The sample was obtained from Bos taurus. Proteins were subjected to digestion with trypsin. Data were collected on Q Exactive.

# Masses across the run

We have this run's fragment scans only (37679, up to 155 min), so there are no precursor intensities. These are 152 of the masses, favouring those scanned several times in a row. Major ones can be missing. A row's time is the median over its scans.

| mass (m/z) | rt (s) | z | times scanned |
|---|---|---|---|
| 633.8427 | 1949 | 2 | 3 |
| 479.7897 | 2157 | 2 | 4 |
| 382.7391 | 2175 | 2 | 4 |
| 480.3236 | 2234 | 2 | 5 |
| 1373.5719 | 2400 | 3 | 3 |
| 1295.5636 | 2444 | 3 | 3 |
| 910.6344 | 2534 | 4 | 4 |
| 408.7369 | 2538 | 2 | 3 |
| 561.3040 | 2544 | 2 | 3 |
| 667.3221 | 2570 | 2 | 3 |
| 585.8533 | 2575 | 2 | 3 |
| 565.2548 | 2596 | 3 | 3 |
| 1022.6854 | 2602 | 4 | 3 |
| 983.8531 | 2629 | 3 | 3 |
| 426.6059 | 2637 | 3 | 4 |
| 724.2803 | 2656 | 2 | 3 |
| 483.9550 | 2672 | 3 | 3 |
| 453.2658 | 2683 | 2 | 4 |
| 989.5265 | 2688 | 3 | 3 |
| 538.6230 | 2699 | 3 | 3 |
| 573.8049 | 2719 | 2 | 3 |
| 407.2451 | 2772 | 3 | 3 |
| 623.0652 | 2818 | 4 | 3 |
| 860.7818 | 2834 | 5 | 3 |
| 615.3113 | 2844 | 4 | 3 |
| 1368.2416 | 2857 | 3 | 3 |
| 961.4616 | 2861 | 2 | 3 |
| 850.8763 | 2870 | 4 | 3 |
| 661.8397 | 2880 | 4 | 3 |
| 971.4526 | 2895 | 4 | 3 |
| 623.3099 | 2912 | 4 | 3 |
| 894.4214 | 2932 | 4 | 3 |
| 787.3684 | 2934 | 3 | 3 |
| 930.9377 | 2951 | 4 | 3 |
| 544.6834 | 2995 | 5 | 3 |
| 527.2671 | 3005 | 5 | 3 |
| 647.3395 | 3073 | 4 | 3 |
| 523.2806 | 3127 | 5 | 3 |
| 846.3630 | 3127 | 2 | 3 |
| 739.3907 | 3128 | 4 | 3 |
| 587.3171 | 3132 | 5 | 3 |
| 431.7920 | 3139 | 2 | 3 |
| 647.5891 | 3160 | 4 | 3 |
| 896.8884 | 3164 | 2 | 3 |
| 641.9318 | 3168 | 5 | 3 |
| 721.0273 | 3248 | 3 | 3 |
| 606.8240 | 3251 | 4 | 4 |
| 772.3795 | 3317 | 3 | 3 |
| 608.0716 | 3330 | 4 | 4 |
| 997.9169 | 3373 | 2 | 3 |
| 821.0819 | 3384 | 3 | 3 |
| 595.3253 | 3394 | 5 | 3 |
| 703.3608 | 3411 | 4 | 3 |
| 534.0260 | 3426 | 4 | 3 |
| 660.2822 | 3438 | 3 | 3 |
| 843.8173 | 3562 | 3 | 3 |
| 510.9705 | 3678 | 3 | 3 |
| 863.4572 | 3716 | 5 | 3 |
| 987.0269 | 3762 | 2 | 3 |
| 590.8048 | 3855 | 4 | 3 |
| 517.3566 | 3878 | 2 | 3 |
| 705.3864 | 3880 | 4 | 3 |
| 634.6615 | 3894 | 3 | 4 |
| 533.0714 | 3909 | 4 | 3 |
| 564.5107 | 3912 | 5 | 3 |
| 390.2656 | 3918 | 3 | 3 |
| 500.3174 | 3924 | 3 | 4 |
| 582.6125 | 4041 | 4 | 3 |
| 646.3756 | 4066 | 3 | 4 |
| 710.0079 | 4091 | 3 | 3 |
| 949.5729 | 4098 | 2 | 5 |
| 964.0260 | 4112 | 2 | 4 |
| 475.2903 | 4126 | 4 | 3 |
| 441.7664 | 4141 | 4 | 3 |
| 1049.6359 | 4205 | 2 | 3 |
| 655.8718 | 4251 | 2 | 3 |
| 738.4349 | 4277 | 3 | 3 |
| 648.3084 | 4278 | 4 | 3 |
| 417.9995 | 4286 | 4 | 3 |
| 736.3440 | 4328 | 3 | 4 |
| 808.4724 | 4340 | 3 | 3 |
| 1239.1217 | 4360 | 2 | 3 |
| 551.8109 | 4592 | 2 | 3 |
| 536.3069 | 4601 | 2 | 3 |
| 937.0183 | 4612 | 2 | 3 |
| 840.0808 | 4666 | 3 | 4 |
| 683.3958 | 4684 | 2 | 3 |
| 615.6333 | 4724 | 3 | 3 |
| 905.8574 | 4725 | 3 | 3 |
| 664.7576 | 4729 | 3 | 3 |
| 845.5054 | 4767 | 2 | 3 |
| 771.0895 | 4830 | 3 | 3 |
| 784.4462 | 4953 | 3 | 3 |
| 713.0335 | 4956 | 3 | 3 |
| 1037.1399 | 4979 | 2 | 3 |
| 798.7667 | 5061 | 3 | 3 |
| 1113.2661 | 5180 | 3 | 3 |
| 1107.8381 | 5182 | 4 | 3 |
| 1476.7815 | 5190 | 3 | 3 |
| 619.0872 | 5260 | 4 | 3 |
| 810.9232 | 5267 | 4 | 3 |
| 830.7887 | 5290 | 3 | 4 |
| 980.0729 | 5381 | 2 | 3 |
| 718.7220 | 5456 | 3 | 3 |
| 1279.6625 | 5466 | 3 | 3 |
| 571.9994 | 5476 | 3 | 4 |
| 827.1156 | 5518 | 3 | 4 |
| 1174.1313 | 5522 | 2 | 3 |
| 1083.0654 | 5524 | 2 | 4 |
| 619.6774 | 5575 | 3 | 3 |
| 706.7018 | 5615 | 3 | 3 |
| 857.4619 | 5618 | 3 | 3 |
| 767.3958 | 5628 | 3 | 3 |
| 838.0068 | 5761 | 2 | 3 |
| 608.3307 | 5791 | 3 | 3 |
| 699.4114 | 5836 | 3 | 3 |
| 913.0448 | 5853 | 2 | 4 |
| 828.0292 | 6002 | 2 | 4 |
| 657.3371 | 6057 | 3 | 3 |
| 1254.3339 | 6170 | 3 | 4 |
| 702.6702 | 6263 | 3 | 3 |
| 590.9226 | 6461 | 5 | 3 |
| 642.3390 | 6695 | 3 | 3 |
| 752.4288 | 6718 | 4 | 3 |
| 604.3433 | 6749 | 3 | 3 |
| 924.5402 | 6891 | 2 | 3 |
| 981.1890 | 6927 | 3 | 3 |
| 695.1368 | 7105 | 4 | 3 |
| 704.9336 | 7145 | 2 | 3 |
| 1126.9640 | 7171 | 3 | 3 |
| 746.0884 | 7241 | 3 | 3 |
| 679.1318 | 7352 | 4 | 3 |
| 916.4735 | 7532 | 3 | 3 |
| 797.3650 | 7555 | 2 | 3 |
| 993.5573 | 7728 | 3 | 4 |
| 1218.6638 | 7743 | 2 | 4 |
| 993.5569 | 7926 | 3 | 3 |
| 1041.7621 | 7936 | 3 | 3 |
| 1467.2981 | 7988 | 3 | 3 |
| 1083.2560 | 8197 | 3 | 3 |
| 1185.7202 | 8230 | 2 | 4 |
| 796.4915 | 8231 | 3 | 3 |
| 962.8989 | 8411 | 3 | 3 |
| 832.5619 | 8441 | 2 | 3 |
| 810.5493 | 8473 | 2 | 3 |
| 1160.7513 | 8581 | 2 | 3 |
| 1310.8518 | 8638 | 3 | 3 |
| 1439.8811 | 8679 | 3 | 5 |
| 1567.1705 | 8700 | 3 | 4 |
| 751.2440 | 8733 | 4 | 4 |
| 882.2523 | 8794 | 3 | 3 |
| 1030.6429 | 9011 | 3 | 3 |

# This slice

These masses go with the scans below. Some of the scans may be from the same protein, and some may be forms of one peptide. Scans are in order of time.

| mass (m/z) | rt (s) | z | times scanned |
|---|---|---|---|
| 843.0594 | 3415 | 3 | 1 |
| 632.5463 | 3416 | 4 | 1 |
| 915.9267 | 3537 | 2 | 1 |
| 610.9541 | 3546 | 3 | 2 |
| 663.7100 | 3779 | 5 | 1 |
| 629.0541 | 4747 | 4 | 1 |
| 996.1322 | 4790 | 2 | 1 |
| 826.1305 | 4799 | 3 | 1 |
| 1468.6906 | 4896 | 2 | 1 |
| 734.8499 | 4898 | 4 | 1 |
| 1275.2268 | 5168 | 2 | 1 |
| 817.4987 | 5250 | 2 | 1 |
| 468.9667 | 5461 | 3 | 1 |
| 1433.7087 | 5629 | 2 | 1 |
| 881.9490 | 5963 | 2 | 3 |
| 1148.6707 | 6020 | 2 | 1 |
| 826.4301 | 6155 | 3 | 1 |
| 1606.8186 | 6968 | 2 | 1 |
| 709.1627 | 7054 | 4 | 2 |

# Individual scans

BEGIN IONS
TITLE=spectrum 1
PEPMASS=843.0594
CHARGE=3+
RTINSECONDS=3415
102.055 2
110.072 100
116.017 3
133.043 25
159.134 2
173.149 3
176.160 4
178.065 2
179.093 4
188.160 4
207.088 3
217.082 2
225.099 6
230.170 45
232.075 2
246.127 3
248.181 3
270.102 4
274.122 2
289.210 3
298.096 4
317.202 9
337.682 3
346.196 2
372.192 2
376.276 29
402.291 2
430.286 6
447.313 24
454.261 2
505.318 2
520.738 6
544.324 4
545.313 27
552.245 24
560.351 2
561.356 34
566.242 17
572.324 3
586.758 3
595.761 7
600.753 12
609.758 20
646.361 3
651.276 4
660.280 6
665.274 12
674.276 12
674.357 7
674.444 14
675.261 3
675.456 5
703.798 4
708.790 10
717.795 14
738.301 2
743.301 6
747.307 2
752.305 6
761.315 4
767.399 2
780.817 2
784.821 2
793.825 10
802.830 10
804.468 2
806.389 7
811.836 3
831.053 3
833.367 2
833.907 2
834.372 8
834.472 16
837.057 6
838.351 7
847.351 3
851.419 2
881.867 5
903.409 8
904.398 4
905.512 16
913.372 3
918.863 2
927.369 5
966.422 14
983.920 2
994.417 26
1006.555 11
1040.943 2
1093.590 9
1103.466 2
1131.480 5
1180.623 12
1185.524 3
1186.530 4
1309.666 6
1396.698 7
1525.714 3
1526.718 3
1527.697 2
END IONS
Peak identities: 376.28 y1 +K(+229.16) | 447.31 y2 +A | 561.36 y3 +N | 674.44 y4 +L | 834.47 y5 +C(+57.02) | 905.51 y6 +A | 1006.56 y7 +T | 1093.59 y8 +S | 1180.62 y9 +S | 1309.67 y10 +E | 1396.70 y11 +S | 317.20 b1 +(+229.16)-S | 430.29 b2 +L | 545.31 b3 +D | 674.36 b4 +E | 994.42 b6 +C(+57.02)C(+57.02) | 1131.48 b7 +H | 566.24 b7²⁺ | 609.76 b8²⁺ +S | 674.28 b9²⁺ +E | 717.80 b10²⁺ +S | 761.32 b11²⁺ +S | 811.84 b12²⁺ +T | 847.35 b13²⁺ +A | 927.37 b14²⁺ +C(+57.02) | 983.92 b15²⁺ +L | 544.32 y3-NH3 | 600.75 b8-H2O²⁺ | 665.27 b9-H2O²⁺ | 708.79 b10-H2O²⁺ | 752.31 b11-H2O²⁺ | 802.83 b12-H2O²⁺ | 838.35 b13-H2O²⁺ | 289.21 a1 | 402.29 a2 | 646.36 a4 | 966.42 a6 | 837.06 precursor-H2O³⁺ | 207.09 int HS-H2O | 217.08 int SE | 225.10 int HS | 232.08 int AC(+57.02) | 246.13 int C(+57.02)L-CO | 270.10 int C(+57.02)H-CO | 274.12 int C(+57.02)L | 298.10 int C(+57.02)H | 102.06 imm E | 110.07 imm H | 133.04 imm C(cam) | 230.17 tag ion
Top hit: (+229.16)-SLDEC(+57.02)C(+57.02)HSESSTAC(+57.02)LNAK(+229.16) [0.99]
Protein: Vitamin D-binding protein (GC, Q3MHN5)

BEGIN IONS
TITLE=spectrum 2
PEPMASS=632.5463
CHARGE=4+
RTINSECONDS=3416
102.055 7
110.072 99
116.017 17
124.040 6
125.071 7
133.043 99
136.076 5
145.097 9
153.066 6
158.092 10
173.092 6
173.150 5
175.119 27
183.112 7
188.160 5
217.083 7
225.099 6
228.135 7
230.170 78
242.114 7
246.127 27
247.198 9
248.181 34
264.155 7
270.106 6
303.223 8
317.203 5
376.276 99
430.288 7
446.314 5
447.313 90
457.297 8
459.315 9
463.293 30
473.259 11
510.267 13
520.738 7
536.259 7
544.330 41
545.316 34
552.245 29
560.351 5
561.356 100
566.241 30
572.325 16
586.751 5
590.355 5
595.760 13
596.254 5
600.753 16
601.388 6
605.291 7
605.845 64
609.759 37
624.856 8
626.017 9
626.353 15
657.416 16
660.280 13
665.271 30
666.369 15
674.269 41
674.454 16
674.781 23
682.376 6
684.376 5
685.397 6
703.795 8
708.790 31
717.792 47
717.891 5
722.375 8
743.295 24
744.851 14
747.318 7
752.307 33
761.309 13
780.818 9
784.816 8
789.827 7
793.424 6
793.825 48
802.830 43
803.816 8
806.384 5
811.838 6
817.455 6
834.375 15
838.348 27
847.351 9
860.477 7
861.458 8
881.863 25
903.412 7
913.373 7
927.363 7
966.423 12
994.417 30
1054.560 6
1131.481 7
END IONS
The same neutral mass as scan 1, in a different charge state and at about the same time. The peaks in common include scan 1's b10²⁺, b11²⁺, b12²⁺, b13²⁺, b14²⁺, y1, y2 and y3.
Peak identities: 376.28 y1 +K(+229.16) | 447.31 y2 +A | 561.36 y3 +N | 317.20 b1 +(+229.16)-S | 430.29 b2 +L | 545.32 b3 +D | 834.38 b5 +EC(+57.02) | 994.42 b6 +C(+57.02) | 1131.48 b7 +H | 566.24 b7²⁺ | 609.76 b8²⁺ +S | 674.27 b9²⁺ +E | 717.79 b10²⁺ +S | 761.31 b11²⁺ +S | 811.84 b12²⁺ +T | 847.35 b13²⁺ +A | 927.36 b14²⁺ +C(+57.02) | 544.33 y3-NH3 | 657.42 y4-NH3 | 817.46 y5-NH3 | 600.75 b8-H2O²⁺ | 665.27 b9-H2O²⁺ | 708.79 b10-H2O²⁺ | 752.31 b11-H2O²⁺ | 802.83 b12-H2O²⁺ | 838.35 b13-H2O²⁺ | 966.42 a6 | 145.10 int TA-CO | 173.09 int TA | 217.08 int SE | 225.10 int HS | 228.14 int LN | 102.06 imm E | 110.07 imm H | 133.04 imm C(cam) | 230.17 tag ion
Top hit: (+229.16)-SLDEC(+57.02)C(+57.02)HSESSTAC(+57.02)LNAK(+229.16) [0.99]
Protein: Vitamin D-binding protein (GC, Q3MHN5)

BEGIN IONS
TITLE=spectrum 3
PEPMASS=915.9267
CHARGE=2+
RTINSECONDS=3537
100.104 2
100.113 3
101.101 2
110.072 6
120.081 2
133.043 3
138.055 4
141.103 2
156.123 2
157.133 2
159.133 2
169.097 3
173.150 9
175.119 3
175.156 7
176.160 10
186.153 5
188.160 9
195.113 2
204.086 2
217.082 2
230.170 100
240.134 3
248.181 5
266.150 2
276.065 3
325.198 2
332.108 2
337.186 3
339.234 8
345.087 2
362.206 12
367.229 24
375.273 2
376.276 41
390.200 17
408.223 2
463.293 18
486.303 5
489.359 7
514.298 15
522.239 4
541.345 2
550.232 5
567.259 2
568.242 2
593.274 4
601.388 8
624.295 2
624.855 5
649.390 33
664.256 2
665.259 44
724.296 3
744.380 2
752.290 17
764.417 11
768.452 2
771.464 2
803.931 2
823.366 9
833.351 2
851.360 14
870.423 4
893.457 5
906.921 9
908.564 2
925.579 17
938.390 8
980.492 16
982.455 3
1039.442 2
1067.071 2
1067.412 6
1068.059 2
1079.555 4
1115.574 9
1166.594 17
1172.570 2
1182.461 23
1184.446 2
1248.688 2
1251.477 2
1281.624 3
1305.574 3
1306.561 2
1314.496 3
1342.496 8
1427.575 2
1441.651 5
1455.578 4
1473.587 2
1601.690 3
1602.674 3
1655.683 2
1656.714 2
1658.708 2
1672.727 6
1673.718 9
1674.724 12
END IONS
Peak identities: 376.28 y1 +K(+229.16) | 489.36 y2 +I | 649.39 y3 +C(+57.02) | 764.42 y4 +D | 893.46 y5 +E | 980.49 y6 +S | 1079.56 y7 +V | 1166.59 y8 +S | 1281.62 y9 +D | 1441.65 y10 +C(+57.02) | 390.20 b1 +(+229.16)-C(+57.02) | 550.23 b2 +C(+57.02) | 665.26 b3 +D | 752.29 b4 +S | 851.36 b5 +V | 938.39 b6 +S | 1182.46 b8 +ED | 1342.50 b9 +C(+57.02) | 1455.58 b10 +I | 833.35 b5-H2O | 362.21 a1 | 522.24 a2 | 724.30 a4 | 823.37 a5 | 1314.50 a9 | 1427.58 a10 | 906.92 precursor-H2O²⁺ | 217.08 int SE | 276.07 int C(+57.02)D | 332.11 int SED | 133.04 imm C(cam) | 230.17 tag ion
Top hit: (+229.16)-C(+57.02)C(+57.02)DSVSEDC(+57.02)IK(+229.16) [0.99]
Protein: Vitamin D-binding protein (GC, Q3MHN5)

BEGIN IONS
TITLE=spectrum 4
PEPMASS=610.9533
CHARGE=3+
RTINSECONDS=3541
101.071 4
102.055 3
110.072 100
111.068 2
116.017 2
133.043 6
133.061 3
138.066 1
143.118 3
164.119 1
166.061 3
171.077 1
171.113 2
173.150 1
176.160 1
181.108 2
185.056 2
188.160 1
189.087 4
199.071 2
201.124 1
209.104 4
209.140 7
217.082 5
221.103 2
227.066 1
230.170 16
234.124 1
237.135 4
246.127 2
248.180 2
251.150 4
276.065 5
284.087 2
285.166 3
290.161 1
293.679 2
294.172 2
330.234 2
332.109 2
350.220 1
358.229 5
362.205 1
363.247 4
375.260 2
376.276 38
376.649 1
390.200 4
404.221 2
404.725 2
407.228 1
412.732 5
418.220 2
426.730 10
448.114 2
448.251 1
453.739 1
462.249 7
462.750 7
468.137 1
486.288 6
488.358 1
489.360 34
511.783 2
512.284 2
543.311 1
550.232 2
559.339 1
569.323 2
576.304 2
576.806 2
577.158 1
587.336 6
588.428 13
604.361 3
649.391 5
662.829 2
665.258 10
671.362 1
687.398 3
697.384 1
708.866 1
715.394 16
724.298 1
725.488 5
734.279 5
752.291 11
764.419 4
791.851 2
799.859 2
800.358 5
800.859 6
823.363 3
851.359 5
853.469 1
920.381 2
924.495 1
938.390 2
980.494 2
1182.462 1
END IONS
Same neutral mass as scan 3, in a different charge state and at about the same time. Recurring here: scan 3's b5, b6, b8, y1, y2, y3, y4 and y6.
Peak identities: 376.28 y1 +K(+229.16) | 489.36 y2 +I | 649.39 y3 +C(+57.02) | 764.42 y4 +D | 980.49 y6 +SE | 390.20 b1 +(+229.16)-C(+57.02) | 550.23 b2 +C(+57.02) | 665.26 b3 +D | 752.29 b4 +S | 851.36 b5 +V | 938.39 b6 +S | 1182.46 b8 +ED | 734.28 b4-H2O | 920.38 b6-H2O | 362.21 a1 | 724.30 a4 | 823.36 a5 | 332.11 int SED | 102.06 imm E | 133.04 imm C(cam) | 230.17 tag ion
Top hit: (+229.16)-C(+57.02)C(+57.02)DSVSEDC(+57.02)IK(+229.16) [0.99]
Protein: Vitamin D-binding protein (GC, Q3MHN5)
Another precursor seems to contribute: (+229.16)-QQTQHAVEGDC(+57.02)DIHVLK(+229.16) (4+), giving 486.29 b2 | 587.34 b3 | 588.43 y3 | 715.39 b4 | 725.49 y4

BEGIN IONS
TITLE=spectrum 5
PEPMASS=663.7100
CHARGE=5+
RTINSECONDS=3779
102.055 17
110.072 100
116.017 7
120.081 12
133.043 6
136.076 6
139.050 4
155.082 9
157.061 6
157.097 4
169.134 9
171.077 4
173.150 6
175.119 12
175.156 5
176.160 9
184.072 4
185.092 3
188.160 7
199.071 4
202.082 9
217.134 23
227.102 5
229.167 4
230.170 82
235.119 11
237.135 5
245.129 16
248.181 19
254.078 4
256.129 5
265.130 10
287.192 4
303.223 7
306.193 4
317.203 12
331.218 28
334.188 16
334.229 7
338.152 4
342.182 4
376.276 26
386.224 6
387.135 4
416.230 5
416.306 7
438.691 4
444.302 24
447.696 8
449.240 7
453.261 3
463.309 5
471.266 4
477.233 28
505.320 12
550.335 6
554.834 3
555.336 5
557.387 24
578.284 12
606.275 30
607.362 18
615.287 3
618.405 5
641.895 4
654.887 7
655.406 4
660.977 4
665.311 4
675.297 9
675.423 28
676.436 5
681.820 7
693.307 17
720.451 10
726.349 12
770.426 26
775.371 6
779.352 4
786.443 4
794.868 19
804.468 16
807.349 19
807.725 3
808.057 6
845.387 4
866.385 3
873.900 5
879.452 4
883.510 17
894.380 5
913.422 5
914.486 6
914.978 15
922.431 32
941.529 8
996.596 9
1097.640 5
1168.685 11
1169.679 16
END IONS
Peak identities: 376.28 y1 +K(+229.16) | 505.32 y2 +E | 618.41 y3 +L | 675.42 y4 +G | 804.47 y5 +E | 941.53 y6 +H | 471.27 y6²⁺ | 681.82 y9²⁺ +C(+57.02)C(+57.02)T | 794.87 y11²⁺ +PE | 845.39 y12²⁺ +T | 873.90 y13²⁺ +G | 922.43 y14²⁺ +P | 615.29 y14³⁺ | 660.98 y15³⁺ +H | 726.35 y17³⁺ +PV | 775.37 y18³⁺ +F | 807.73 y19³⁺ +P | 317.20 b1 +(+229.16)-S | 477.23 b2 +C(+57.02) | 606.28 b3 +E | 693.31 b4 +S | 807.35 b5 +N | 894.38 b6 +S | 913.42 y14-H2O²⁺ | 675.30 b4-H2O | 449.24 a2 | 578.28 a3 | 665.31 a4 | 779.35 a5 | 866.39 a6 | 155.08 int PG | 157.10 int SP-CO | 184.07 int SN-H2O | 185.09 int SP | 202.08 int SN | 217.13 int PF-CO | 227.10 int PE | 235.12 int HP | 237.14 int VH | 245.13 int PF | 256.13 int PGT | 334.19 int PVH | 342.18 int PFP | 387.14 int PEC(+57.02) | 102.06 imm E | 110.07 imm H | 120.08 imm F | 133.04 imm C(cam) | 230.17 tag ion | 808.06 y19³⁺ isotope
Top hit: (+229.16)-SC(+57.02)ESNSPFPVHPGTPEC(+57.02)C(+57.02)THEGLEK(+229.16) [0.99]
Protein: Vitamin D-binding protein (GC, Q3MHN5)

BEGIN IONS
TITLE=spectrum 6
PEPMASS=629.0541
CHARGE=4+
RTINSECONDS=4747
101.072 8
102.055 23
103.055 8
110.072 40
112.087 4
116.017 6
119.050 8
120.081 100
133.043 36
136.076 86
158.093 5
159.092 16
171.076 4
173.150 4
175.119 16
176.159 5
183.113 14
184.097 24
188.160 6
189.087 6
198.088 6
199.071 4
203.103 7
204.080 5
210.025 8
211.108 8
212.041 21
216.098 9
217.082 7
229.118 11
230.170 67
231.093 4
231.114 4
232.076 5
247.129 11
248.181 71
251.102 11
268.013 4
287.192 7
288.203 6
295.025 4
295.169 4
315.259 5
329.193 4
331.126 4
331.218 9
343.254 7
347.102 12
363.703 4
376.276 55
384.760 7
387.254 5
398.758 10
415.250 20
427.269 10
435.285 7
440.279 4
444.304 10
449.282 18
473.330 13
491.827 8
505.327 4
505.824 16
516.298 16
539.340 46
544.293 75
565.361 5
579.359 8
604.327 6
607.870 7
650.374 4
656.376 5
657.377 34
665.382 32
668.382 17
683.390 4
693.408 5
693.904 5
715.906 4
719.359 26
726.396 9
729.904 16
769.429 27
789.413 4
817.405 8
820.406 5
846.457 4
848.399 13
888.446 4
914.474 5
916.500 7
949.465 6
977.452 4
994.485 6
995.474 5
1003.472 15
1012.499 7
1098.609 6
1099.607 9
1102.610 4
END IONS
Peak identities: 376.28 y1 +K(+229.16) | 539.34 y2 +Y | 668.38 y3 +E | 769.43 y4 +T | 916.50 y5 +F | 287.19 b1 +(+229.16)-G | 415.25 b2 +Q | 544.29 b3 +E | 657.38 b4 +L | 817.41 b5 +C(+57.02) | 888.45 b6 +A | 1003.47 b7 +D | 650.37 y3-H2O | 387.25 a2 | 516.30 a3 | 789.41 a5 | 331.13 int SEN | 347.10 int C(+57.02)AD | 101.07 imm Q | 102.06 imm E | 120.08 imm F | 133.04 imm C(cam) | 136.08 imm Y | 230.17 tag ion
Top hit: (+229.16)-GQELC(+57.02)ADYSENTFTEYK(+229.16) [0.99]
Protein: Vitamin D-binding protein (GC, Q3MHN5)

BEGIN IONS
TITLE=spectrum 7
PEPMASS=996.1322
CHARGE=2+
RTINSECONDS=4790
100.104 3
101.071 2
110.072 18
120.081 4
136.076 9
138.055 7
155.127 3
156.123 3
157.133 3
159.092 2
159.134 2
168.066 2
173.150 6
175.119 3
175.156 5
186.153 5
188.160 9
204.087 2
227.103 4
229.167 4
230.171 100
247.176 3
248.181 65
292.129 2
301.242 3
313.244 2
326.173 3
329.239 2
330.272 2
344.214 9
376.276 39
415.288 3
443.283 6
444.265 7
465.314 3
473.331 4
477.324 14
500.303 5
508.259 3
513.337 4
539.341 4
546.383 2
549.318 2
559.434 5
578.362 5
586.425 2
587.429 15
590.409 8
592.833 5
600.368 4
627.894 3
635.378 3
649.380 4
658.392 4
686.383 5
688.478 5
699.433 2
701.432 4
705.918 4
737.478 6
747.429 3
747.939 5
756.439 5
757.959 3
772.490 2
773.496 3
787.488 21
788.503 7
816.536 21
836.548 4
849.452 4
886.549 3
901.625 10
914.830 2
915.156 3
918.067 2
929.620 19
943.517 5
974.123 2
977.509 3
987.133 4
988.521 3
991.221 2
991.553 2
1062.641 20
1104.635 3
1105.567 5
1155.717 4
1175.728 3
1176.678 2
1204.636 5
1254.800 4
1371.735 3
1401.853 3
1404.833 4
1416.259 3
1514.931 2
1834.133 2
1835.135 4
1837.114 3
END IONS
Peak identities: 376.28 y1 +K(+229.16) | 477.32 y2 +T | 590.41 y3 +L | 737.48 y4 +F | 836.55 y5 +V | 1062.64 y7 +PE | 1175.73 y8 +I | 1404.83 y10 +TQ | 587.43 b1 +(+229.16)-K(+229.16) | 688.48 b2 +T | 816.54 b3 +Q | 929.62 b4 +I | 1155.72 b6 +PE | 578.36 b6²⁺ | 627.89 b7²⁺ +V | 1401.85 b8 +F | 701.43 b8²⁺ | 1514.93 b9 +L | 559.43 a1 | 901.63 a4 | 987.13 precursor-H2O²⁺ | 326.17 int PEV | 101.07 imm Q | 120.08 imm F | 230.17 tag ion
Top hit: (+229.16)-K(+229.16)TQIPEVFLTK(+229.16) [0.99]
Protein: Vitamin D-binding protein (GC, Q3MHN5)

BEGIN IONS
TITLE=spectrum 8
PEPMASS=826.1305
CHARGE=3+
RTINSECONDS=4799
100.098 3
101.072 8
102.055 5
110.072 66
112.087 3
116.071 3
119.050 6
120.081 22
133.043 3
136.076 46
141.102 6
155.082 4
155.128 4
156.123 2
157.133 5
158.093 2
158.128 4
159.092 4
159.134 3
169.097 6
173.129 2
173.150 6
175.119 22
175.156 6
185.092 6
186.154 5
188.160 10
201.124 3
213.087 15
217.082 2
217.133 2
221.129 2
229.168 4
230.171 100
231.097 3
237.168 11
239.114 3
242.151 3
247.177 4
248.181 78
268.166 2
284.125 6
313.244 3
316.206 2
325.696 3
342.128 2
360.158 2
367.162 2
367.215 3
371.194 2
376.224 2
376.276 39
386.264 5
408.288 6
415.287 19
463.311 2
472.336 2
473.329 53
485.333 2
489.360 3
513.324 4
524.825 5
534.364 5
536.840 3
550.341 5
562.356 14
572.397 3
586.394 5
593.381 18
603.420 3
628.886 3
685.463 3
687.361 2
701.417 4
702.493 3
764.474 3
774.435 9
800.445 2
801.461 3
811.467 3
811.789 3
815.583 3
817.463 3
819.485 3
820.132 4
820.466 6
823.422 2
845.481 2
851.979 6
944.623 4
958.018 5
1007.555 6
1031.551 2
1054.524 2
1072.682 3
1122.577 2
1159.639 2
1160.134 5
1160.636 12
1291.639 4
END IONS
Peak identities: 175.12 y1 +R | 603.42 y3 +AK(+229.16) | 702.49 y4 +V | 408.29 y5²⁺ +L | 944.62 y6 +E | 1072.68 y7 +Q | 536.84 y7²⁺ | 593.38 y8²⁺ +L | 701.42 y10²⁺ +TD | 851.98 y13²⁺ +ATE | 958.02 y15²⁺ +PD | 1031.55 y16²⁺ +F | 415.29 b2 +GK(+229.16) | 562.36 b3 +F | 774.44 b5 +PD | 845.48 b6 +A | 1291.64 b10 | 158.09 y1-NH3 | 586.39 y3-NH3 | 685.46 y4-NH3 | 534.36 a3 | 820.13 precursor-H2O³⁺ | 820.47 precursor-NH3³⁺ | 284.13 int PDA | 360.16 int FPD | 371.19 int LQE | 101.07 imm Q | 102.06 imm E | 112.09 imm R-NH3 | 120.08 imm F | 230.17 tag ion
Top hit: GK(+229.16)FPDATETDLQELVAK(+229.16)R [0.99]
Protein: Vitamin D-binding protein (GC, Q3MHN5)

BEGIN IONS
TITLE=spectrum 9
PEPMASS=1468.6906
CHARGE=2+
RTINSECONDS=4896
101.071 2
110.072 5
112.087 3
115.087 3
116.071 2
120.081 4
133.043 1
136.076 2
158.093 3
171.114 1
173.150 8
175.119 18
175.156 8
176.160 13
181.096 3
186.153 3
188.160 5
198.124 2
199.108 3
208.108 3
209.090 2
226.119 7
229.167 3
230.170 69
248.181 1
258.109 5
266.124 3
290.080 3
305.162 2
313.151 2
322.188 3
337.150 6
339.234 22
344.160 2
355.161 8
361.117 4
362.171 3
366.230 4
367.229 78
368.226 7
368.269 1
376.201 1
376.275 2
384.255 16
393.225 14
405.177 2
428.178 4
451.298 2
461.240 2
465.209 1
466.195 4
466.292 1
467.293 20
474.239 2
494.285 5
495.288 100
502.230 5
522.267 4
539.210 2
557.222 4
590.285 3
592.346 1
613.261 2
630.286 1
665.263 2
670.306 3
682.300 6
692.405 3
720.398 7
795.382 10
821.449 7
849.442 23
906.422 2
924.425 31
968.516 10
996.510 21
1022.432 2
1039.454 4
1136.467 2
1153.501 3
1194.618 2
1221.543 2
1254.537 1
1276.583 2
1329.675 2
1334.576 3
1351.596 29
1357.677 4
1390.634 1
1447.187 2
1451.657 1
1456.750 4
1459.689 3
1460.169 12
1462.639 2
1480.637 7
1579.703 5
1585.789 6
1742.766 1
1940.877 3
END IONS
Peak identities: 175.12 y1 +R | 322.19 y2 +F | 393.23 y3 +A | 522.27 y4 +E | 682.30 y5 +C(+57.02) | 795.38 y6 +I | 924.43 y7 +E | 1039.45 y8 +D | 1153.50 y9 +N | 1254.54 y10 +T | 1351.60 y11 +P | 1480.64 y12 +E | 1579.70 y13 +V | 1742.77 y14 +Y | 1940.88 y16 +PT | 1221.54 y20²⁺ | 367.23 b1 +(+229.16)-H | 495.29 b2 +Q | 592.35 b3 +P | 720.40 b4 +Q | 849.44 b5 +E | 996.51 b6 +F | 1194.62 b8 +PT | 1357.68 b9 +Y | 1456.75 b10 +V | 1585.79 b11 +E | 158.09 y1-NH3 | 305.16 y2-NH3 | 376.20 y3-NH3 | 906.42 y7-H2O | 1022.43 y8-NH3 | 1136.47 y9-NH3 | 1334.58 y11-NH3 | 1462.64 y12-H2O | 1276.58 y21-H2O²⁺ | 339.23 a1 | 467.29 a2 | 692.41 a4 | 821.45 a5 | 968.52 a6 | 1329.68 a9 | 1459.69 precursor-H2O²⁺ | 1460.17 precursor-NH3²⁺ | 171.11 int PT-CO | 181.10 int PT-H2O | 198.12 int QP-CO | 199.11 int PT | 226.12 int QP | 258.11 int QE | 290.08 int C(+57.02)E | 313.15 int PTN | 337.15 int PQE-H2O | 344.16 int PTY-H2O | 355.16 int PQE | 361.12 int C(+57.02)EA | 362.17 int PTY | 405.18 int QEF | 428.18 int PTND | 461.24 int PTYV | 502.23 int PQEF | 557.22 int PTNDE | 590.29 int PTYVE | 670.31 int PTNDEI | 101.07 imm Q | 110.07 imm H | 112.09 imm R-NH3 | 120.08 imm F | 133.04 imm C(cam) | 136.08 imm Y | 230.17 tag ion
Top hit: (+229.16)-HQPQEFPTYVEPTNDEIC(+57.02)EAFR [0.99]
Protein: Vitamin D-binding protein (GC, Q3MHN5)

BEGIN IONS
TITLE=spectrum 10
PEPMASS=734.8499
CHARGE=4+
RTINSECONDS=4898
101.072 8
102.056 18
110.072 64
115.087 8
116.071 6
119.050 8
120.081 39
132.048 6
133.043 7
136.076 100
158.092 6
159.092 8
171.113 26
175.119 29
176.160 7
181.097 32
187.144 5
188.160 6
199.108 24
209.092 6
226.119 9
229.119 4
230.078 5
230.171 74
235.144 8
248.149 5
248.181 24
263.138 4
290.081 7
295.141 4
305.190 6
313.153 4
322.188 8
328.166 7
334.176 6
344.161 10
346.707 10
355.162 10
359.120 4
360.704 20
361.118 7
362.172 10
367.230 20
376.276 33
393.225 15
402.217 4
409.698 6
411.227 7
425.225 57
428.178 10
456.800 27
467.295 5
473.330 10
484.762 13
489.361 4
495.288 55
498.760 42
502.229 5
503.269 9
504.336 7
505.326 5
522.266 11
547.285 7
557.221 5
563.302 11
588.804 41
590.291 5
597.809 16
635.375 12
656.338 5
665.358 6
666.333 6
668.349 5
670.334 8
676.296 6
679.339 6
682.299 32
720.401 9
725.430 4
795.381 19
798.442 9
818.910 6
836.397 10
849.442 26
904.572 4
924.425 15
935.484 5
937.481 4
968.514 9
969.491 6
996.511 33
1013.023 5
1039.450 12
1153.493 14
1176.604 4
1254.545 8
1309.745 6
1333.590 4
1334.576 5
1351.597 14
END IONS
The same neutral mass as scan 9, in a different charge state and at about the same time. Recurring here: that scan's y4, y5, y6, y7, y8, y9, y10 and y11.
Peak identities: 175.12 y1 +R | 322.19 y2 +F | 393.23 y3 +A | 522.27 y4 +E | 682.30 y5 +C(+57.02) | 795.38 y6 +I | 924.43 y7 +E | 1039.45 y8 +D | 1153.49 y9 +N | 1254.55 y10 +T | 1351.60 y11 +P | 676.30 y11²⁺ | 367.23 b1 +(+229.16)-H | 495.29 b2 +Q | 248.15 b2²⁺ | 720.40 b4 +PQ | 360.70 b4²⁺ | 849.44 b5 +E | 425.23 b5²⁺ | 996.51 b6 +F | 498.76 b6²⁺ | 547.29 b7²⁺ +P | 597.81 b8²⁺ +T | 679.34 b9²⁺ +Y | 158.09 y1-NH3 | 1333.59 y11-H2O | 1334.58 y11-NH3 | 1176.60 b8-H2O | 588.80 b8-H2O²⁺ | 670.33 b9-H2O²⁺ | 467.30 a2 | 968.51 a6 | 171.11 int PT-CO | 181.10 int PT-H2O | 199.11 int PT | 226.12 int QP | 229.12 int VE | 230.08 int ND | 235.14 int YV-CO | 263.14 int YV | 290.08 int C(+57.02)E | 295.14 int PTN-H2O | 313.15 int PTN | 344.16 int PTY-H2O | 355.16 int PQE | 359.12 int NDE | 361.12 int C(+57.02)EA | 362.17 int PTY | 428.18 int PTND | 502.23 int PQEF | 557.22 int PTNDE | 101.07 imm Q | 102.06 imm E | 110.07 imm H | 120.08 imm F | 133.04 imm C(cam) | 136.08 imm Y | 230.17 tag ion
Top hit: (+229.16)-HQPQEFPTYVEPTNDEIC(+57.02)EAFR [0.99]
Protein: Vitamin D-binding protein (GC, Q3MHN5)

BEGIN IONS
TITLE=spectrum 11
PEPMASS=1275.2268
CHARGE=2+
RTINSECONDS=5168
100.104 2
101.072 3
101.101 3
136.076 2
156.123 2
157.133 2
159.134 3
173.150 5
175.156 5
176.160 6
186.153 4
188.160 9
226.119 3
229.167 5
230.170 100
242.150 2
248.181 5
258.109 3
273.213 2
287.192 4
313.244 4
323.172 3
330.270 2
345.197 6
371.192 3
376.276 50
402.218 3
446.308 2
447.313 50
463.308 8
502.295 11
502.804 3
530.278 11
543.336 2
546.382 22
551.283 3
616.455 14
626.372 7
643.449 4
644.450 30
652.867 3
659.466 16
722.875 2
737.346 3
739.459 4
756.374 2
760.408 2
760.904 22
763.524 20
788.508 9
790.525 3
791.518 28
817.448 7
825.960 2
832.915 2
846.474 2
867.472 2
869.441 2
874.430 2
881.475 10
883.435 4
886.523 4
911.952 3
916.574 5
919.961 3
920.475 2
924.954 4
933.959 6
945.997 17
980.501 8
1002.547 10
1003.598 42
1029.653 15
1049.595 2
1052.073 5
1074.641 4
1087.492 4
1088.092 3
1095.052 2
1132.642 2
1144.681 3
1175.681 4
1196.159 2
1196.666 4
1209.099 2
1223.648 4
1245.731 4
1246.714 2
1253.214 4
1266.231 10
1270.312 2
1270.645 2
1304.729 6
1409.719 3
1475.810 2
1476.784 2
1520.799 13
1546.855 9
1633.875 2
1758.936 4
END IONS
Peak identities: 376.28 y1 +K(+229.16) | 447.31 y2 +A | 546.38 y3 +V | 659.47 y4 +L | 788.51 y5 +E | 916.57 y6 +Q | 1029.65 y7 +L | 1144.68 y8 +D | 1245.73 y9 +T | 1475.81 y11 +TE | 1546.86 y12 +A | 1758.94 y14 +PD | 287.19 b1 +(+229.16)-G | 644.45 b2 +K(+229.16) | 791.52 b3 +F | 1003.60 b5 +PD | 1074.64 b6 +A | 1175.68 b7 +T | 1304.73 b8 +E | 652.87 b8²⁺ | 1520.80 b10 +TD | 760.90 b10²⁺ | 1633.88 b11 +L | 817.45 b11²⁺ | 881.48 b12²⁺ +Q | 946.00 b13²⁺ +E | 1002.55 b14²⁺ +L | 1052.07 b15²⁺ +V | 616.46 a2 | 763.52 a3 | 1266.23 precursor-H2O²⁺ | 242.15 int LQ | 258.11 int QE | 371.19 int LQE | 101.07 imm Q | 230.17 tag ion
Top hit: (+229.16)-GK(+229.16)FPDATETDLQELVAK(+229.16) [0.99]
Protein: Vitamin D-binding protein (GC, Q3MHN5)

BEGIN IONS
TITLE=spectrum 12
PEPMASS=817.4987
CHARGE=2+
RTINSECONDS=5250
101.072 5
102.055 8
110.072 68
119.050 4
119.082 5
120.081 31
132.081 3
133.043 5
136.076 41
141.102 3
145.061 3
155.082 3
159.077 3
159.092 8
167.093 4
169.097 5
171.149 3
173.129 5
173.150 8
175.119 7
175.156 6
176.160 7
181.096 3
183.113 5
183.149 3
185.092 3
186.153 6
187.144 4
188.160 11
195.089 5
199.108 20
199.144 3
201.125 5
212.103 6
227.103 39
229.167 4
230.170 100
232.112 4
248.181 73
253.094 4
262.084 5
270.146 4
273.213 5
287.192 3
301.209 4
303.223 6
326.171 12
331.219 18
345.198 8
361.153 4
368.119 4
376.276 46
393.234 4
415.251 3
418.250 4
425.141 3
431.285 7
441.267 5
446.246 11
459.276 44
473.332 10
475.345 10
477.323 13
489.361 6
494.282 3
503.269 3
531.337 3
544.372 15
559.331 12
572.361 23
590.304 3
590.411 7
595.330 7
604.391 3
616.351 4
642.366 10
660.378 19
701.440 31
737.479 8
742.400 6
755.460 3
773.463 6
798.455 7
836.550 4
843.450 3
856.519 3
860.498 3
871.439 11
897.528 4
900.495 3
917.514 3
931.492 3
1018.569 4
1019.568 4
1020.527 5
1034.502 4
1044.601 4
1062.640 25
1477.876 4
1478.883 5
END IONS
Relative to scan 7, the neutral mass is about 357.27 Da lighter. The peaks in common include that scan's y1, y2, y3, y4, y5 and y7. Moved by the same mass: scan 7's b2 to 331.22 (b1 here), b3 to 459.28 (b2 here), b4 to 572.36 (b3 here), b6 to 798.46 (b5 here), b8 to 1044.60 (b7 here).
Peak identities: 376.28 y1 +K(+229.16) | 477.32 y2 +T | 590.41 y3 +L | 737.48 y4 +F | 836.55 y5 +V | 1062.64 y7 +PE | 331.22 b1 +(+229.16)-T | 459.28 b2 +Q | 572.36 b3 +I | 798.46 b5 +PE | 897.53 b6 +V | 1044.60 b7 +F | 441.27 b2-H2O | 303.22 a1 | 431.29 a2 | 544.37 a3 | 326.17 int PEV | 101.07 imm Q | 102.06 imm E | 120.08 imm F | 230.17 tag ion
Top hit: (+229.16)-TQIPEVFLTK(+229.16) [0.99]
Protein: Vitamin D-binding protein (GC, Q3MHN5)

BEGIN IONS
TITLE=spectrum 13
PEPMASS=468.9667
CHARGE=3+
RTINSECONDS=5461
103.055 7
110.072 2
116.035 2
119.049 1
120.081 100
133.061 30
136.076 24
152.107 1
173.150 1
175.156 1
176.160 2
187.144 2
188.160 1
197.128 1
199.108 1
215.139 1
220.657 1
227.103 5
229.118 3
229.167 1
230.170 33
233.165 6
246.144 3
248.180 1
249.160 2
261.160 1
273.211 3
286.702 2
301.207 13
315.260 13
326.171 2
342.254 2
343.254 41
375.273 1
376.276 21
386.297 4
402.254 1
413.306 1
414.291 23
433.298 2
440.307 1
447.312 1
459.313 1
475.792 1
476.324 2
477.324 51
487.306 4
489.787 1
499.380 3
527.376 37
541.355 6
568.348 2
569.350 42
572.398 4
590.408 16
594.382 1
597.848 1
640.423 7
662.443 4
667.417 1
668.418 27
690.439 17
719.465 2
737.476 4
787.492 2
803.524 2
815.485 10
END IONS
Against scan 12, the neutral mass is about 229.10 Da lighter. Shared peaks include scan 12's y1, y2, y3 and y4. Moved by the same mass: that scan's b3 to 343.25 (b1 here), b5 to 569.35 (b3 here), b6 to 668.42 (b4 here), b7 to 815.49 (b5 here).
Peak identities: 376.28 y1 +K(+229.16) | 477.32 y2 +T | 590.41 y3 +L | 737.48 y4 +F | 343.25 b1 +(+229.16)-I | 440.31 b2 +P | 569.35 b3 +E | 668.42 b4 +V | 815.49 b5 +F | 459.31 y2-H2O | 572.40 y3-H2O | 286.70 y3-H2O²⁺ | 719.47 y4-H2O | 315.26 a1 | 541.36 a3 | 640.42 a4 | 787.49 a5 | 187.14 int LT-CO | 197.13 int LT-H2O | 199.11 int PE-CO | 215.14 int LT | 227.10 int PE | 229.12 int EV | 233.17 int FL-CO | 261.16 int FL | 326.17 int PEV | 120.08 imm F | 230.17 tag ion
Top hit: (+229.16)-IPEVFLTK(+229.16) [0.99]
Protein: Vitamin D-binding protein (GC, Q3MHN5)

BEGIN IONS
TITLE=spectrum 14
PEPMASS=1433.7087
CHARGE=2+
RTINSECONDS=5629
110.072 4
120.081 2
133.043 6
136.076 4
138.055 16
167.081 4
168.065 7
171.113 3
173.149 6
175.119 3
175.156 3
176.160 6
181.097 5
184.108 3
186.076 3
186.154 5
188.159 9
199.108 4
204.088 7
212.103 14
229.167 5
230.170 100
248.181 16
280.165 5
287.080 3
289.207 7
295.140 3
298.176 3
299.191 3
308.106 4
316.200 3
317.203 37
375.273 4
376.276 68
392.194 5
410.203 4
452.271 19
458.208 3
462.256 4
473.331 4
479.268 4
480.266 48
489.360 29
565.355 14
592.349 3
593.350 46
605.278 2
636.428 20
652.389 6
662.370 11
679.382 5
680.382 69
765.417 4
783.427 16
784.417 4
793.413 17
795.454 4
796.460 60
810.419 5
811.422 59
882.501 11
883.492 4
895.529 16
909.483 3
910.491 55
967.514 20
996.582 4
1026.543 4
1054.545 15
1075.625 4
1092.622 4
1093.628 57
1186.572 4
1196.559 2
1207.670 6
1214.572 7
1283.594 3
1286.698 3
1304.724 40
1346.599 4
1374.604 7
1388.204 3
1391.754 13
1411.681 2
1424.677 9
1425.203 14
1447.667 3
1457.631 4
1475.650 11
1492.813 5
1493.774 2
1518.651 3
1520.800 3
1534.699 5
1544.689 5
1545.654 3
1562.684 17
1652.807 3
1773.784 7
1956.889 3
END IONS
Peak identities: 376.28 y1 +K(+229.16) | 489.36 y2 +L | 636.43 y3 +F | 796.46 y4 +C(+57.02) | 895.53 y5 +V | 996.58 y6 +T | 1093.63 y7 +P | 1207.67 y8 +N | 1304.72 y9 +P | 1391.75 y10 +S | 1492.81 y11 +T | 317.20 b1 +(+229.16)-S | 480.27 b2 +Y | 593.35 b3 +L | 680.38 b4 +S | 811.42 b5 +M | 910.49 b6 +V | 967.51 b7 +G | 1054.55 b8 +S | 1214.57 b9 +C(+57.02) | 1374.60 b10 +C(+57.02) | 1475.65 b11 +T | 1562.68 b12 +S | 1773.78 b14 +PN | 1075.63 y7-H2O | 462.26 b2-H2O | 662.37 b4-H2O | 793.41 b5-H2O | 1196.56 b9-H2O | 1457.63 b11-H2O | 289.21 a1 | 452.27 a2 | 565.36 a3 | 652.39 a4 | 783.43 a5 | 882.50 a6 | 1026.54 a8 | 1447.67 a11 | 1534.70 a12 | 1425.20 precursor-NH3²⁺ | 171.11 int PT-CO | 181.10 int PT-H2O | 184.11 int PN-CO | 199.11 int PT | 212.10 int PN | 280.17 int PTV-H2O | 298.18 int PTV | 308.11 int C(+57.02)F | 410.20 int PNPT | 458.21 int PTVC(+57.02) | 605.28 int PTVC(+57.02)F | 120.08 imm F | 133.04 imm C(cam) | 136.08 imm Y | 230.17 tag ion
Top hit: (+229.16)-SYLSMVGSC(+57.02)C(+57.02)TSPNPTVC(+57.02)FLK(+229.16) [0.99]
Protein: Vitamin D-binding protein (GC, Q3MHN5)

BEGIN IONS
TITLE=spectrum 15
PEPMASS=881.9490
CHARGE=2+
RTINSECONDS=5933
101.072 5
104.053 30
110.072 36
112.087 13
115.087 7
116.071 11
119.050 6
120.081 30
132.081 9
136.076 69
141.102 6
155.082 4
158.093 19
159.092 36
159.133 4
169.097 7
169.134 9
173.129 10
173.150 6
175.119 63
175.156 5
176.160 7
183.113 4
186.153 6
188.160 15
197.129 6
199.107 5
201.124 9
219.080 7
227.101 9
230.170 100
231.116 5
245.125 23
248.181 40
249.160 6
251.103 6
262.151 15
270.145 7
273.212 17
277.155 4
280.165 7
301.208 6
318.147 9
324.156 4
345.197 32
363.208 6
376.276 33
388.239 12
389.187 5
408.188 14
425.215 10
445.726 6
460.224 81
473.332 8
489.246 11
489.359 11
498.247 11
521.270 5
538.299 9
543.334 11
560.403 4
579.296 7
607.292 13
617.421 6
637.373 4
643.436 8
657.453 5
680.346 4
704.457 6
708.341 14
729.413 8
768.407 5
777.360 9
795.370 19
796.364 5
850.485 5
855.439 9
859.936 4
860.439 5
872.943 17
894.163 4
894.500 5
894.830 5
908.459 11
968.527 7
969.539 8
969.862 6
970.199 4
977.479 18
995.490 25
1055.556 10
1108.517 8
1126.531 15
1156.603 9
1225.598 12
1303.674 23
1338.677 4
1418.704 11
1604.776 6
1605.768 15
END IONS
Peak identities: 175.12 y1 +R | 262.15 y2 +S | 425.22 y3 +Y | 538.30 y4 +L | 637.37 y5 +V | 768.41 y6 +M | 855.44 y7 +S | 968.53 y8 +L | 1055.56 y9 +S | 1156.60 y10 +T | 1303.67 y11 +F | 1418.70 y12 +D | 345.20 b1 +(+229.16)-D | 460.22 b2 +D | 607.29 b3 +F | 708.34 b4 +T | 795.37 b5 +S | 908.46 b6 +L | 995.49 b7 +S | 1126.53 b8 +M | 1225.60 b9 +V | 1338.68 b10 +L | 158.09 y1-NH3 | 245.13 y2-NH3 | 408.19 y3-NH3 | 521.27 y4-NH3 | 777.36 b5-H2O | 977.48 b7-H2O | 1108.52 b8-H2O | 579.30 a3 | 680.35 a4 | 872.94 precursor-H2O²⁺ | 173.13 int SL-CO | 183.11 int SL-H2O | 201.12 int SL | 219.08 int SM | 231.12 int MV | 249.16 int LY-CO | 251.10 int YS | 277.16 int LY | 318.15 int SMV | 104.05 imm M | 112.09 imm R-NH3 | 120.08 imm F | 136.08 imm Y | 230.17 tag ion
Top hit: (+229.16)-DDFTSLSMVLYSR [0.99]
Protein: a variant or close relative of Vitamin D-binding protein (GC, Q3MHN5)

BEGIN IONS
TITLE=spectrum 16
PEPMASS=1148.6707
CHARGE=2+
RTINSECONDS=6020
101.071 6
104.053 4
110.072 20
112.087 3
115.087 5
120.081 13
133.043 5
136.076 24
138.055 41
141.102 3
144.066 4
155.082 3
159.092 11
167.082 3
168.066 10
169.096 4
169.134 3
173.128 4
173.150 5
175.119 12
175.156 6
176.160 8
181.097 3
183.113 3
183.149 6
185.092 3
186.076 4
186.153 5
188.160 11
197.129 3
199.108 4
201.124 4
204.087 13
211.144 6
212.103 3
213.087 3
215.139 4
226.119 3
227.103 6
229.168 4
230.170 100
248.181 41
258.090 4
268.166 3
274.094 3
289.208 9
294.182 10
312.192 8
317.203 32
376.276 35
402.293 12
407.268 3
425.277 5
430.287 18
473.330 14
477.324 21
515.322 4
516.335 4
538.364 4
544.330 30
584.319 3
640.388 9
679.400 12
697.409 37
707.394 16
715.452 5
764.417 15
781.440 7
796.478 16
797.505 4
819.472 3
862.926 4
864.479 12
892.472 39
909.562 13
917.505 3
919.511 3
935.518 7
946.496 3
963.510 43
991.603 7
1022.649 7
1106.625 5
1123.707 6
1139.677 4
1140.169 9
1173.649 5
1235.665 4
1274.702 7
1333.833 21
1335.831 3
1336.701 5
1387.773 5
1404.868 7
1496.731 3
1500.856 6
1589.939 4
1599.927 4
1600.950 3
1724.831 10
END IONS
Peak identities: 376.28 y1 +K(+229.16) | 477.32 y2 +T | 640.39 y3 +Y | 697.41 y4 +G | 796.48 y5 +V | 909.56 y6 +L | 1022.65 y7 +L | 1333.83 y10 +PLT | 1404.87 y11 +A | 1589.94 y13 +GQ | 317.20 b1 +(+229.16)-S | 430.29 b2 +I | 544.33 b3 +N | 707.39 b4 +Y | 764.42 b5 +G | 892.47 b6 +Q | 963.51 b7 +A | 1173.65 b9 +PL | 1274.70 b10 +T | 1387.77 b11 +L | 1500.86 b12 +L | 1599.93 b13 +V | 679.40 y4-H2O | 289.21 a1 | 402.29 a2 | 516.34 a3 | 864.48 a6 | 935.52 a7 | 141.10 int AP-CO | 169.10 int AP | 183.15 int PL-CO | 197.13 int LT-H2O | 211.14 int PL | 215.14 int LT | 294.18 int PLT-H2O | 312.19 int PLT | 425.28 int PLTL | 538.36 int PLTLL | 101.07 imm Q | 136.08 imm Y | 230.17 tag ion
Top hit: (+229.16)-SINYGQAPLTLLVGYTK(+229.16) [0.99]
Protein: Vitamin D-binding protein (GC, Q3MHN5)

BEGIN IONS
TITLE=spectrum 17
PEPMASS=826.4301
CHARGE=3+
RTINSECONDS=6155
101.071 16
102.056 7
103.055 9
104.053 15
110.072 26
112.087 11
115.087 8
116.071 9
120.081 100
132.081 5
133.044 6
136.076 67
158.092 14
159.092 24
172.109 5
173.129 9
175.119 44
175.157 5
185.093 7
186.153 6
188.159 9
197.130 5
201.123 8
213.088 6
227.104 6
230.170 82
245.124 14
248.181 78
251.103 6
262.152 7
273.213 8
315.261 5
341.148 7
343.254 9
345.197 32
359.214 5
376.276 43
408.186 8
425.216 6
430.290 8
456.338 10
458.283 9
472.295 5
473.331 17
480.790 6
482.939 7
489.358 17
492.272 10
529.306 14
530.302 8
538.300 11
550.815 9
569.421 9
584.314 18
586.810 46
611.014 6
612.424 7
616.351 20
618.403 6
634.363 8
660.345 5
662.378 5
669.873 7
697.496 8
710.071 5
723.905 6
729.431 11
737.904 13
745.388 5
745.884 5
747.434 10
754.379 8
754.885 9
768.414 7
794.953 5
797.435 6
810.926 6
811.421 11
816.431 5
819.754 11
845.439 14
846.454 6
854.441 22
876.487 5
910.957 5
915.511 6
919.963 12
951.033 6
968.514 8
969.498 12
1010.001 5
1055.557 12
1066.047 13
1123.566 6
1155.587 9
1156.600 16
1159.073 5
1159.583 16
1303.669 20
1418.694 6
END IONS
Peak identities: 175.12 y1 +R | 262.15 y2 +S | 425.22 y3 +Y | 538.30 y4 +L | 768.41 y6 +MV | 968.51 y8 +LS | 1055.56 y9 +S | 1156.60 y10 +T | 1303.67 y11 +F | 1418.69 y12 +D | 1066.05 y19²⁺ | 345.20 b1 +(+229.16)-D | 458.28 b2 +L | 616.35 b4 +AS | 729.43 b5 +L | 586.81 b9²⁺ | 660.35 b10²⁺ +F | 754.38 b12²⁺ +TS | 810.93 b13²⁺ +L | 854.44 b14²⁺ +S | 919.96 b15²⁺ +M | 969.50 b16²⁺ +V | 158.09 y1-NH3 | 245.12 y2-NH3 | 408.19 y3-NH3 | 1155.59 b9-NH3 | 745.39 b12-H2O²⁺ | 845.44 b14-H2O²⁺ | 910.96 b15-H2O²⁺ | 430.29 a2 | 819.75 precursor-H2O³⁺ | 173.13 int SL-CO | 201.12 int SL | 251.10 int YS | 104.05 imm M | 112.09 imm R-NH3 | 120.08 imm F | 136.08 imm Y | 230.17 tag ion | 745.88 b12-H2O²⁺ isotope | 754.89 b12²⁺ isotope | 811.42 b13²⁺ isotope
Top hit: (+229.16)-DLASLGRDDFTSLSMVLYSR picked at isotope +2 [0.99]
Protein: a variant or close relative of Vitamin D-binding protein (GC, Q3MHN5)

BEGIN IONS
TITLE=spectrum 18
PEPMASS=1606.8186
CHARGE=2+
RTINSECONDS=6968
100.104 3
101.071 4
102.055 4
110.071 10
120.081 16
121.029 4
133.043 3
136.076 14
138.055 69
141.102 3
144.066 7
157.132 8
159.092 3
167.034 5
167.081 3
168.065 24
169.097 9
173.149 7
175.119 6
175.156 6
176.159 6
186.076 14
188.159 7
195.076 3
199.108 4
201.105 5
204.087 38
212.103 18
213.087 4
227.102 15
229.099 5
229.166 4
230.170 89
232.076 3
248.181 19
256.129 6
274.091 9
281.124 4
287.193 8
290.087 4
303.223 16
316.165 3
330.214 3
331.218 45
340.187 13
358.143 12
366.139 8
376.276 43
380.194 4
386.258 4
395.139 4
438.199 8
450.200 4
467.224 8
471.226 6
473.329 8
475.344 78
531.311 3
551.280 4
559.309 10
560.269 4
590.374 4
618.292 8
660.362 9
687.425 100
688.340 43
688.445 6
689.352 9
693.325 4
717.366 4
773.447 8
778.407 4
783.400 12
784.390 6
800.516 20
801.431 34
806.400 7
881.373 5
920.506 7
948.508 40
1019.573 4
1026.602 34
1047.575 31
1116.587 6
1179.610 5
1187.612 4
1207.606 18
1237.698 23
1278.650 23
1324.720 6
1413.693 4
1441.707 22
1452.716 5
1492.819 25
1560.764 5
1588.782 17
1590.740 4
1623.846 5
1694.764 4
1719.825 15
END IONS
Peak identities: 376.28 y1 +K(+229.16) | 475.34 y2 +V | 590.37 y3 +D | 687.43 y4 +P | 800.52 y5 +L | 1026.60 y7 +PE | 1237.70 y9 +PN | 1324.72 y10 +S | 1492.82 y12 +PA | 1623.85 y13 +M | 331.22 b1 +(+229.16)-T | 559.31 b3 +PM | 801.43 b5 +EI | 948.51 b6 +F | 1047.58 b7 +V | 1207.61 b8 +C(+57.02) | 1278.65 b9 +A | 1441.71 b10 +Y | 1588.78 b11 +F | 1719.83 b12 +M | 303.22 a1 | 531.31 a3 | 773.45 a5 | 920.51 a6 | 1019.57 a7 | 1179.61 a8 | 141.10 int PA-CO | 169.10 int PA | 199.11 int PE-CO | 201.11 int PM-CO | 212.10 int PN | 213.09 int PD | 227.10 int PE | 229.10 int PM | 232.08 int C(+57.02)A | 256.13 int PAS | 340.19 int PEL | 358.14 int PME | 395.14 int C(+57.02)AY | 438.20 int PNPE | 467.22 int PASPN | 471.23 int PMEI | 551.28 int PNPEL | 618.29 int PMEIF | 717.37 int PMEIFV | 102.06 imm E | 120.08 imm F | 133.04 imm C(cam) | 136.08 imm Y | 230.17 tag ion
Top hit: (+229.16)-TPMEIFVC(+57.02)AYFMPASPNPELPDVK(+229.16) picked at isotope +1 [0.99]
Protein: Vitamin D-binding protein (GC, Q3MHN5)

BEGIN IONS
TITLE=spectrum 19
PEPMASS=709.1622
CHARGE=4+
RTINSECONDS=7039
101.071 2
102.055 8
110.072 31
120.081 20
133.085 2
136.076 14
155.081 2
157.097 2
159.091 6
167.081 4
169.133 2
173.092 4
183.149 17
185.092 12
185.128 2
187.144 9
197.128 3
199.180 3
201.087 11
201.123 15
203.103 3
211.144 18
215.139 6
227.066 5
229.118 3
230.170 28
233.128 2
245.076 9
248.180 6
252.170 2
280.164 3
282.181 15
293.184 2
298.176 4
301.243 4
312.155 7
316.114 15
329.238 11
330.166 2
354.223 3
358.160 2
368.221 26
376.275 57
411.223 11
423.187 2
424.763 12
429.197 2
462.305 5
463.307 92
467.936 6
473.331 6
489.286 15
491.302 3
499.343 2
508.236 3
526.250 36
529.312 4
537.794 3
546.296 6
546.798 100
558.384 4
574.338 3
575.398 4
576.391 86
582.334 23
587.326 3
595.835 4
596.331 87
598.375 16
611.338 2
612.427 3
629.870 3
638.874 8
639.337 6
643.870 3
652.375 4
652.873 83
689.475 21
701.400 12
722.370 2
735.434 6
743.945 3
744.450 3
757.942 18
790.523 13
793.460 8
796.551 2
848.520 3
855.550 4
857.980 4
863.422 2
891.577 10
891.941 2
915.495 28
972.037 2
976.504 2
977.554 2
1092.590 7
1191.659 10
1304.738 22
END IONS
Peak identities: 376.28 y1 +K(+229.16) | 463.31 y2 +S | 576.39 y3 +L | 689.48 y4 +I | 790.52 y5 +T | 891.58 y6 +T | 329.24 b1 +(+229.16)-V | 598.38 b4 +PTA | 735.43 b5 +H | 368.22 b5²⁺ | 848.52 b6 +L | 424.76 b6²⁺ | 977.55 b7 +E | 489.29 b7²⁺ | 1092.59 b8 +D | 546.80 b8²⁺ | 1191.66 b9 +V | 596.33 b9²⁺ | 1304.74 b10 +L | 652.87 b10²⁺ | 701.40 b11²⁺ +P | 757.94 b12²⁺ +L | 793.46 b13²⁺ +A | 857.98 b14²⁺ +E | 915.50 b15²⁺ +D | 972.04 b16²⁺ +I | 558.38 y3-H2O | 537.79 b8-H2O²⁺ | 587.33 b9-H2O²⁺ | 643.87 b10-H2O²⁺ | 301.24 a1 | 499.34 a3 | 155.08 int TA-H2O | 173.09 int TA | 183.15 int LP-CO | 185.09 int TT-H2O | 185.13 int LA | 187.14 int IT-CO | 197.13 int IT-H2O | 201.09 int AE | 201.12 int LS | 203.10 int TT | 211.14 int LP | 215.14 int IT | 227.07 int ED-H2O | 229.12 int DI | 245.08 int ED | 282.18 int PLA | 312.16 int DIT-H2O | 316.11 int AED | 330.17 int DIT | 358.16 int LED | 411.22 int PLAE | 429.20 int LAED | 526.25 int PLAED | 639.34 int PLAEDI | 102.06 imm E | 110.07 imm H | 230.17 tag ion
Top hit: (+229.16)-VPTAHLEDVLPLAEDITTILSK(+229.16) [0.99]
Protein: Vitamin D-binding protein (GC, Q3MHN5)

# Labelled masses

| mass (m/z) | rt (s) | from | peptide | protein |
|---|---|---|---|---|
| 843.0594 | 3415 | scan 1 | (+229.16)-SLDEC(+57.02)C(+57.02)HSESSTAC(+57.02)LNAK(+229.16) | GC |
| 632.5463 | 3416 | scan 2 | (+229.16)-SLDEC(+57.02)C(+57.02)HSESSTAC(+57.02)LNAK(+229.16) | GC |
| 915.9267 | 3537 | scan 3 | (+229.16)-C(+57.02)C(+57.02)DSVSEDC(+57.02)IK(+229.16) | GC |
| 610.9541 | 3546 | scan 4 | (+229.16)-C(+57.02)C(+57.02)DSVSEDC(+57.02)IK(+229.16) | GC |
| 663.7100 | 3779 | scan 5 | (+229.16)-SC(+57.02)ESNSPFPVHPGTPEC(+57.02)C(+57.02)THEGLEK(+229.16) | GC |
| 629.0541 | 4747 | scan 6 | (+229.16)-GQELC(+57.02)ADYSENTFTEYK(+229.16) | GC |
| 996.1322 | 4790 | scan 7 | (+229.16)-K(+229.16)TQIPEVFLTK(+229.16) | GC |
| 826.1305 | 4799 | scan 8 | GK(+229.16)FPDATETDLQELVAK(+229.16)R | GC |
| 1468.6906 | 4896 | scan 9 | (+229.16)-HQPQEFPTYVEPTNDEIC(+57.02)EAFR | GC |
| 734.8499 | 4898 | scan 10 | (+229.16)-HQPQEFPTYVEPTNDEIC(+57.02)EAFR | GC |
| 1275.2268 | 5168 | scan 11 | (+229.16)-GK(+229.16)FPDATETDLQELVAK(+229.16) | GC |
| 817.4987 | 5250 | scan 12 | (+229.16)-TQIPEVFLTK(+229.16) | GC |
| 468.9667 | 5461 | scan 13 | (+229.16)-IPEVFLTK(+229.16) | GC |
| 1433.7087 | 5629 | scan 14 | (+229.16)-SYLSMVGSC(+57.02)C(+57.02)TSPNPTVC(+57.02)FLK(+229.16) | GC |
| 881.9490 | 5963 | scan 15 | (+229.16)-DDFTSLSMVLYSR | a variant or close relative of GC |
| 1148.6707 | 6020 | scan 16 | (+229.16)-SINYGQAPLTLLVGYTK(+229.16) | GC |
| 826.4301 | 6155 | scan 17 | (+229.16)-DLASLGRDDFTSLSMVLYSR picked at isotope +2 | a variant or close relative of GC |
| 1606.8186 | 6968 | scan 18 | (+229.16)-TPMEIFVC(+57.02)AYFMPASPNPELPDVK(+229.16) picked at isotope +1 | GC |
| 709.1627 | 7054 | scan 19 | (+229.16)-VPTAHLEDVLPLAEDITTILSK(+229.16) | GC |

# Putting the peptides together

- Scans 1, 2, 3, 4, 5, 6, 7, 8, 9, 10, 11, 12, 13, 14, 15, 16, 17, 18 and 19: 16 peptides of Vitamin D-binding protein (GC, Q3MHN5) or of its close relatives.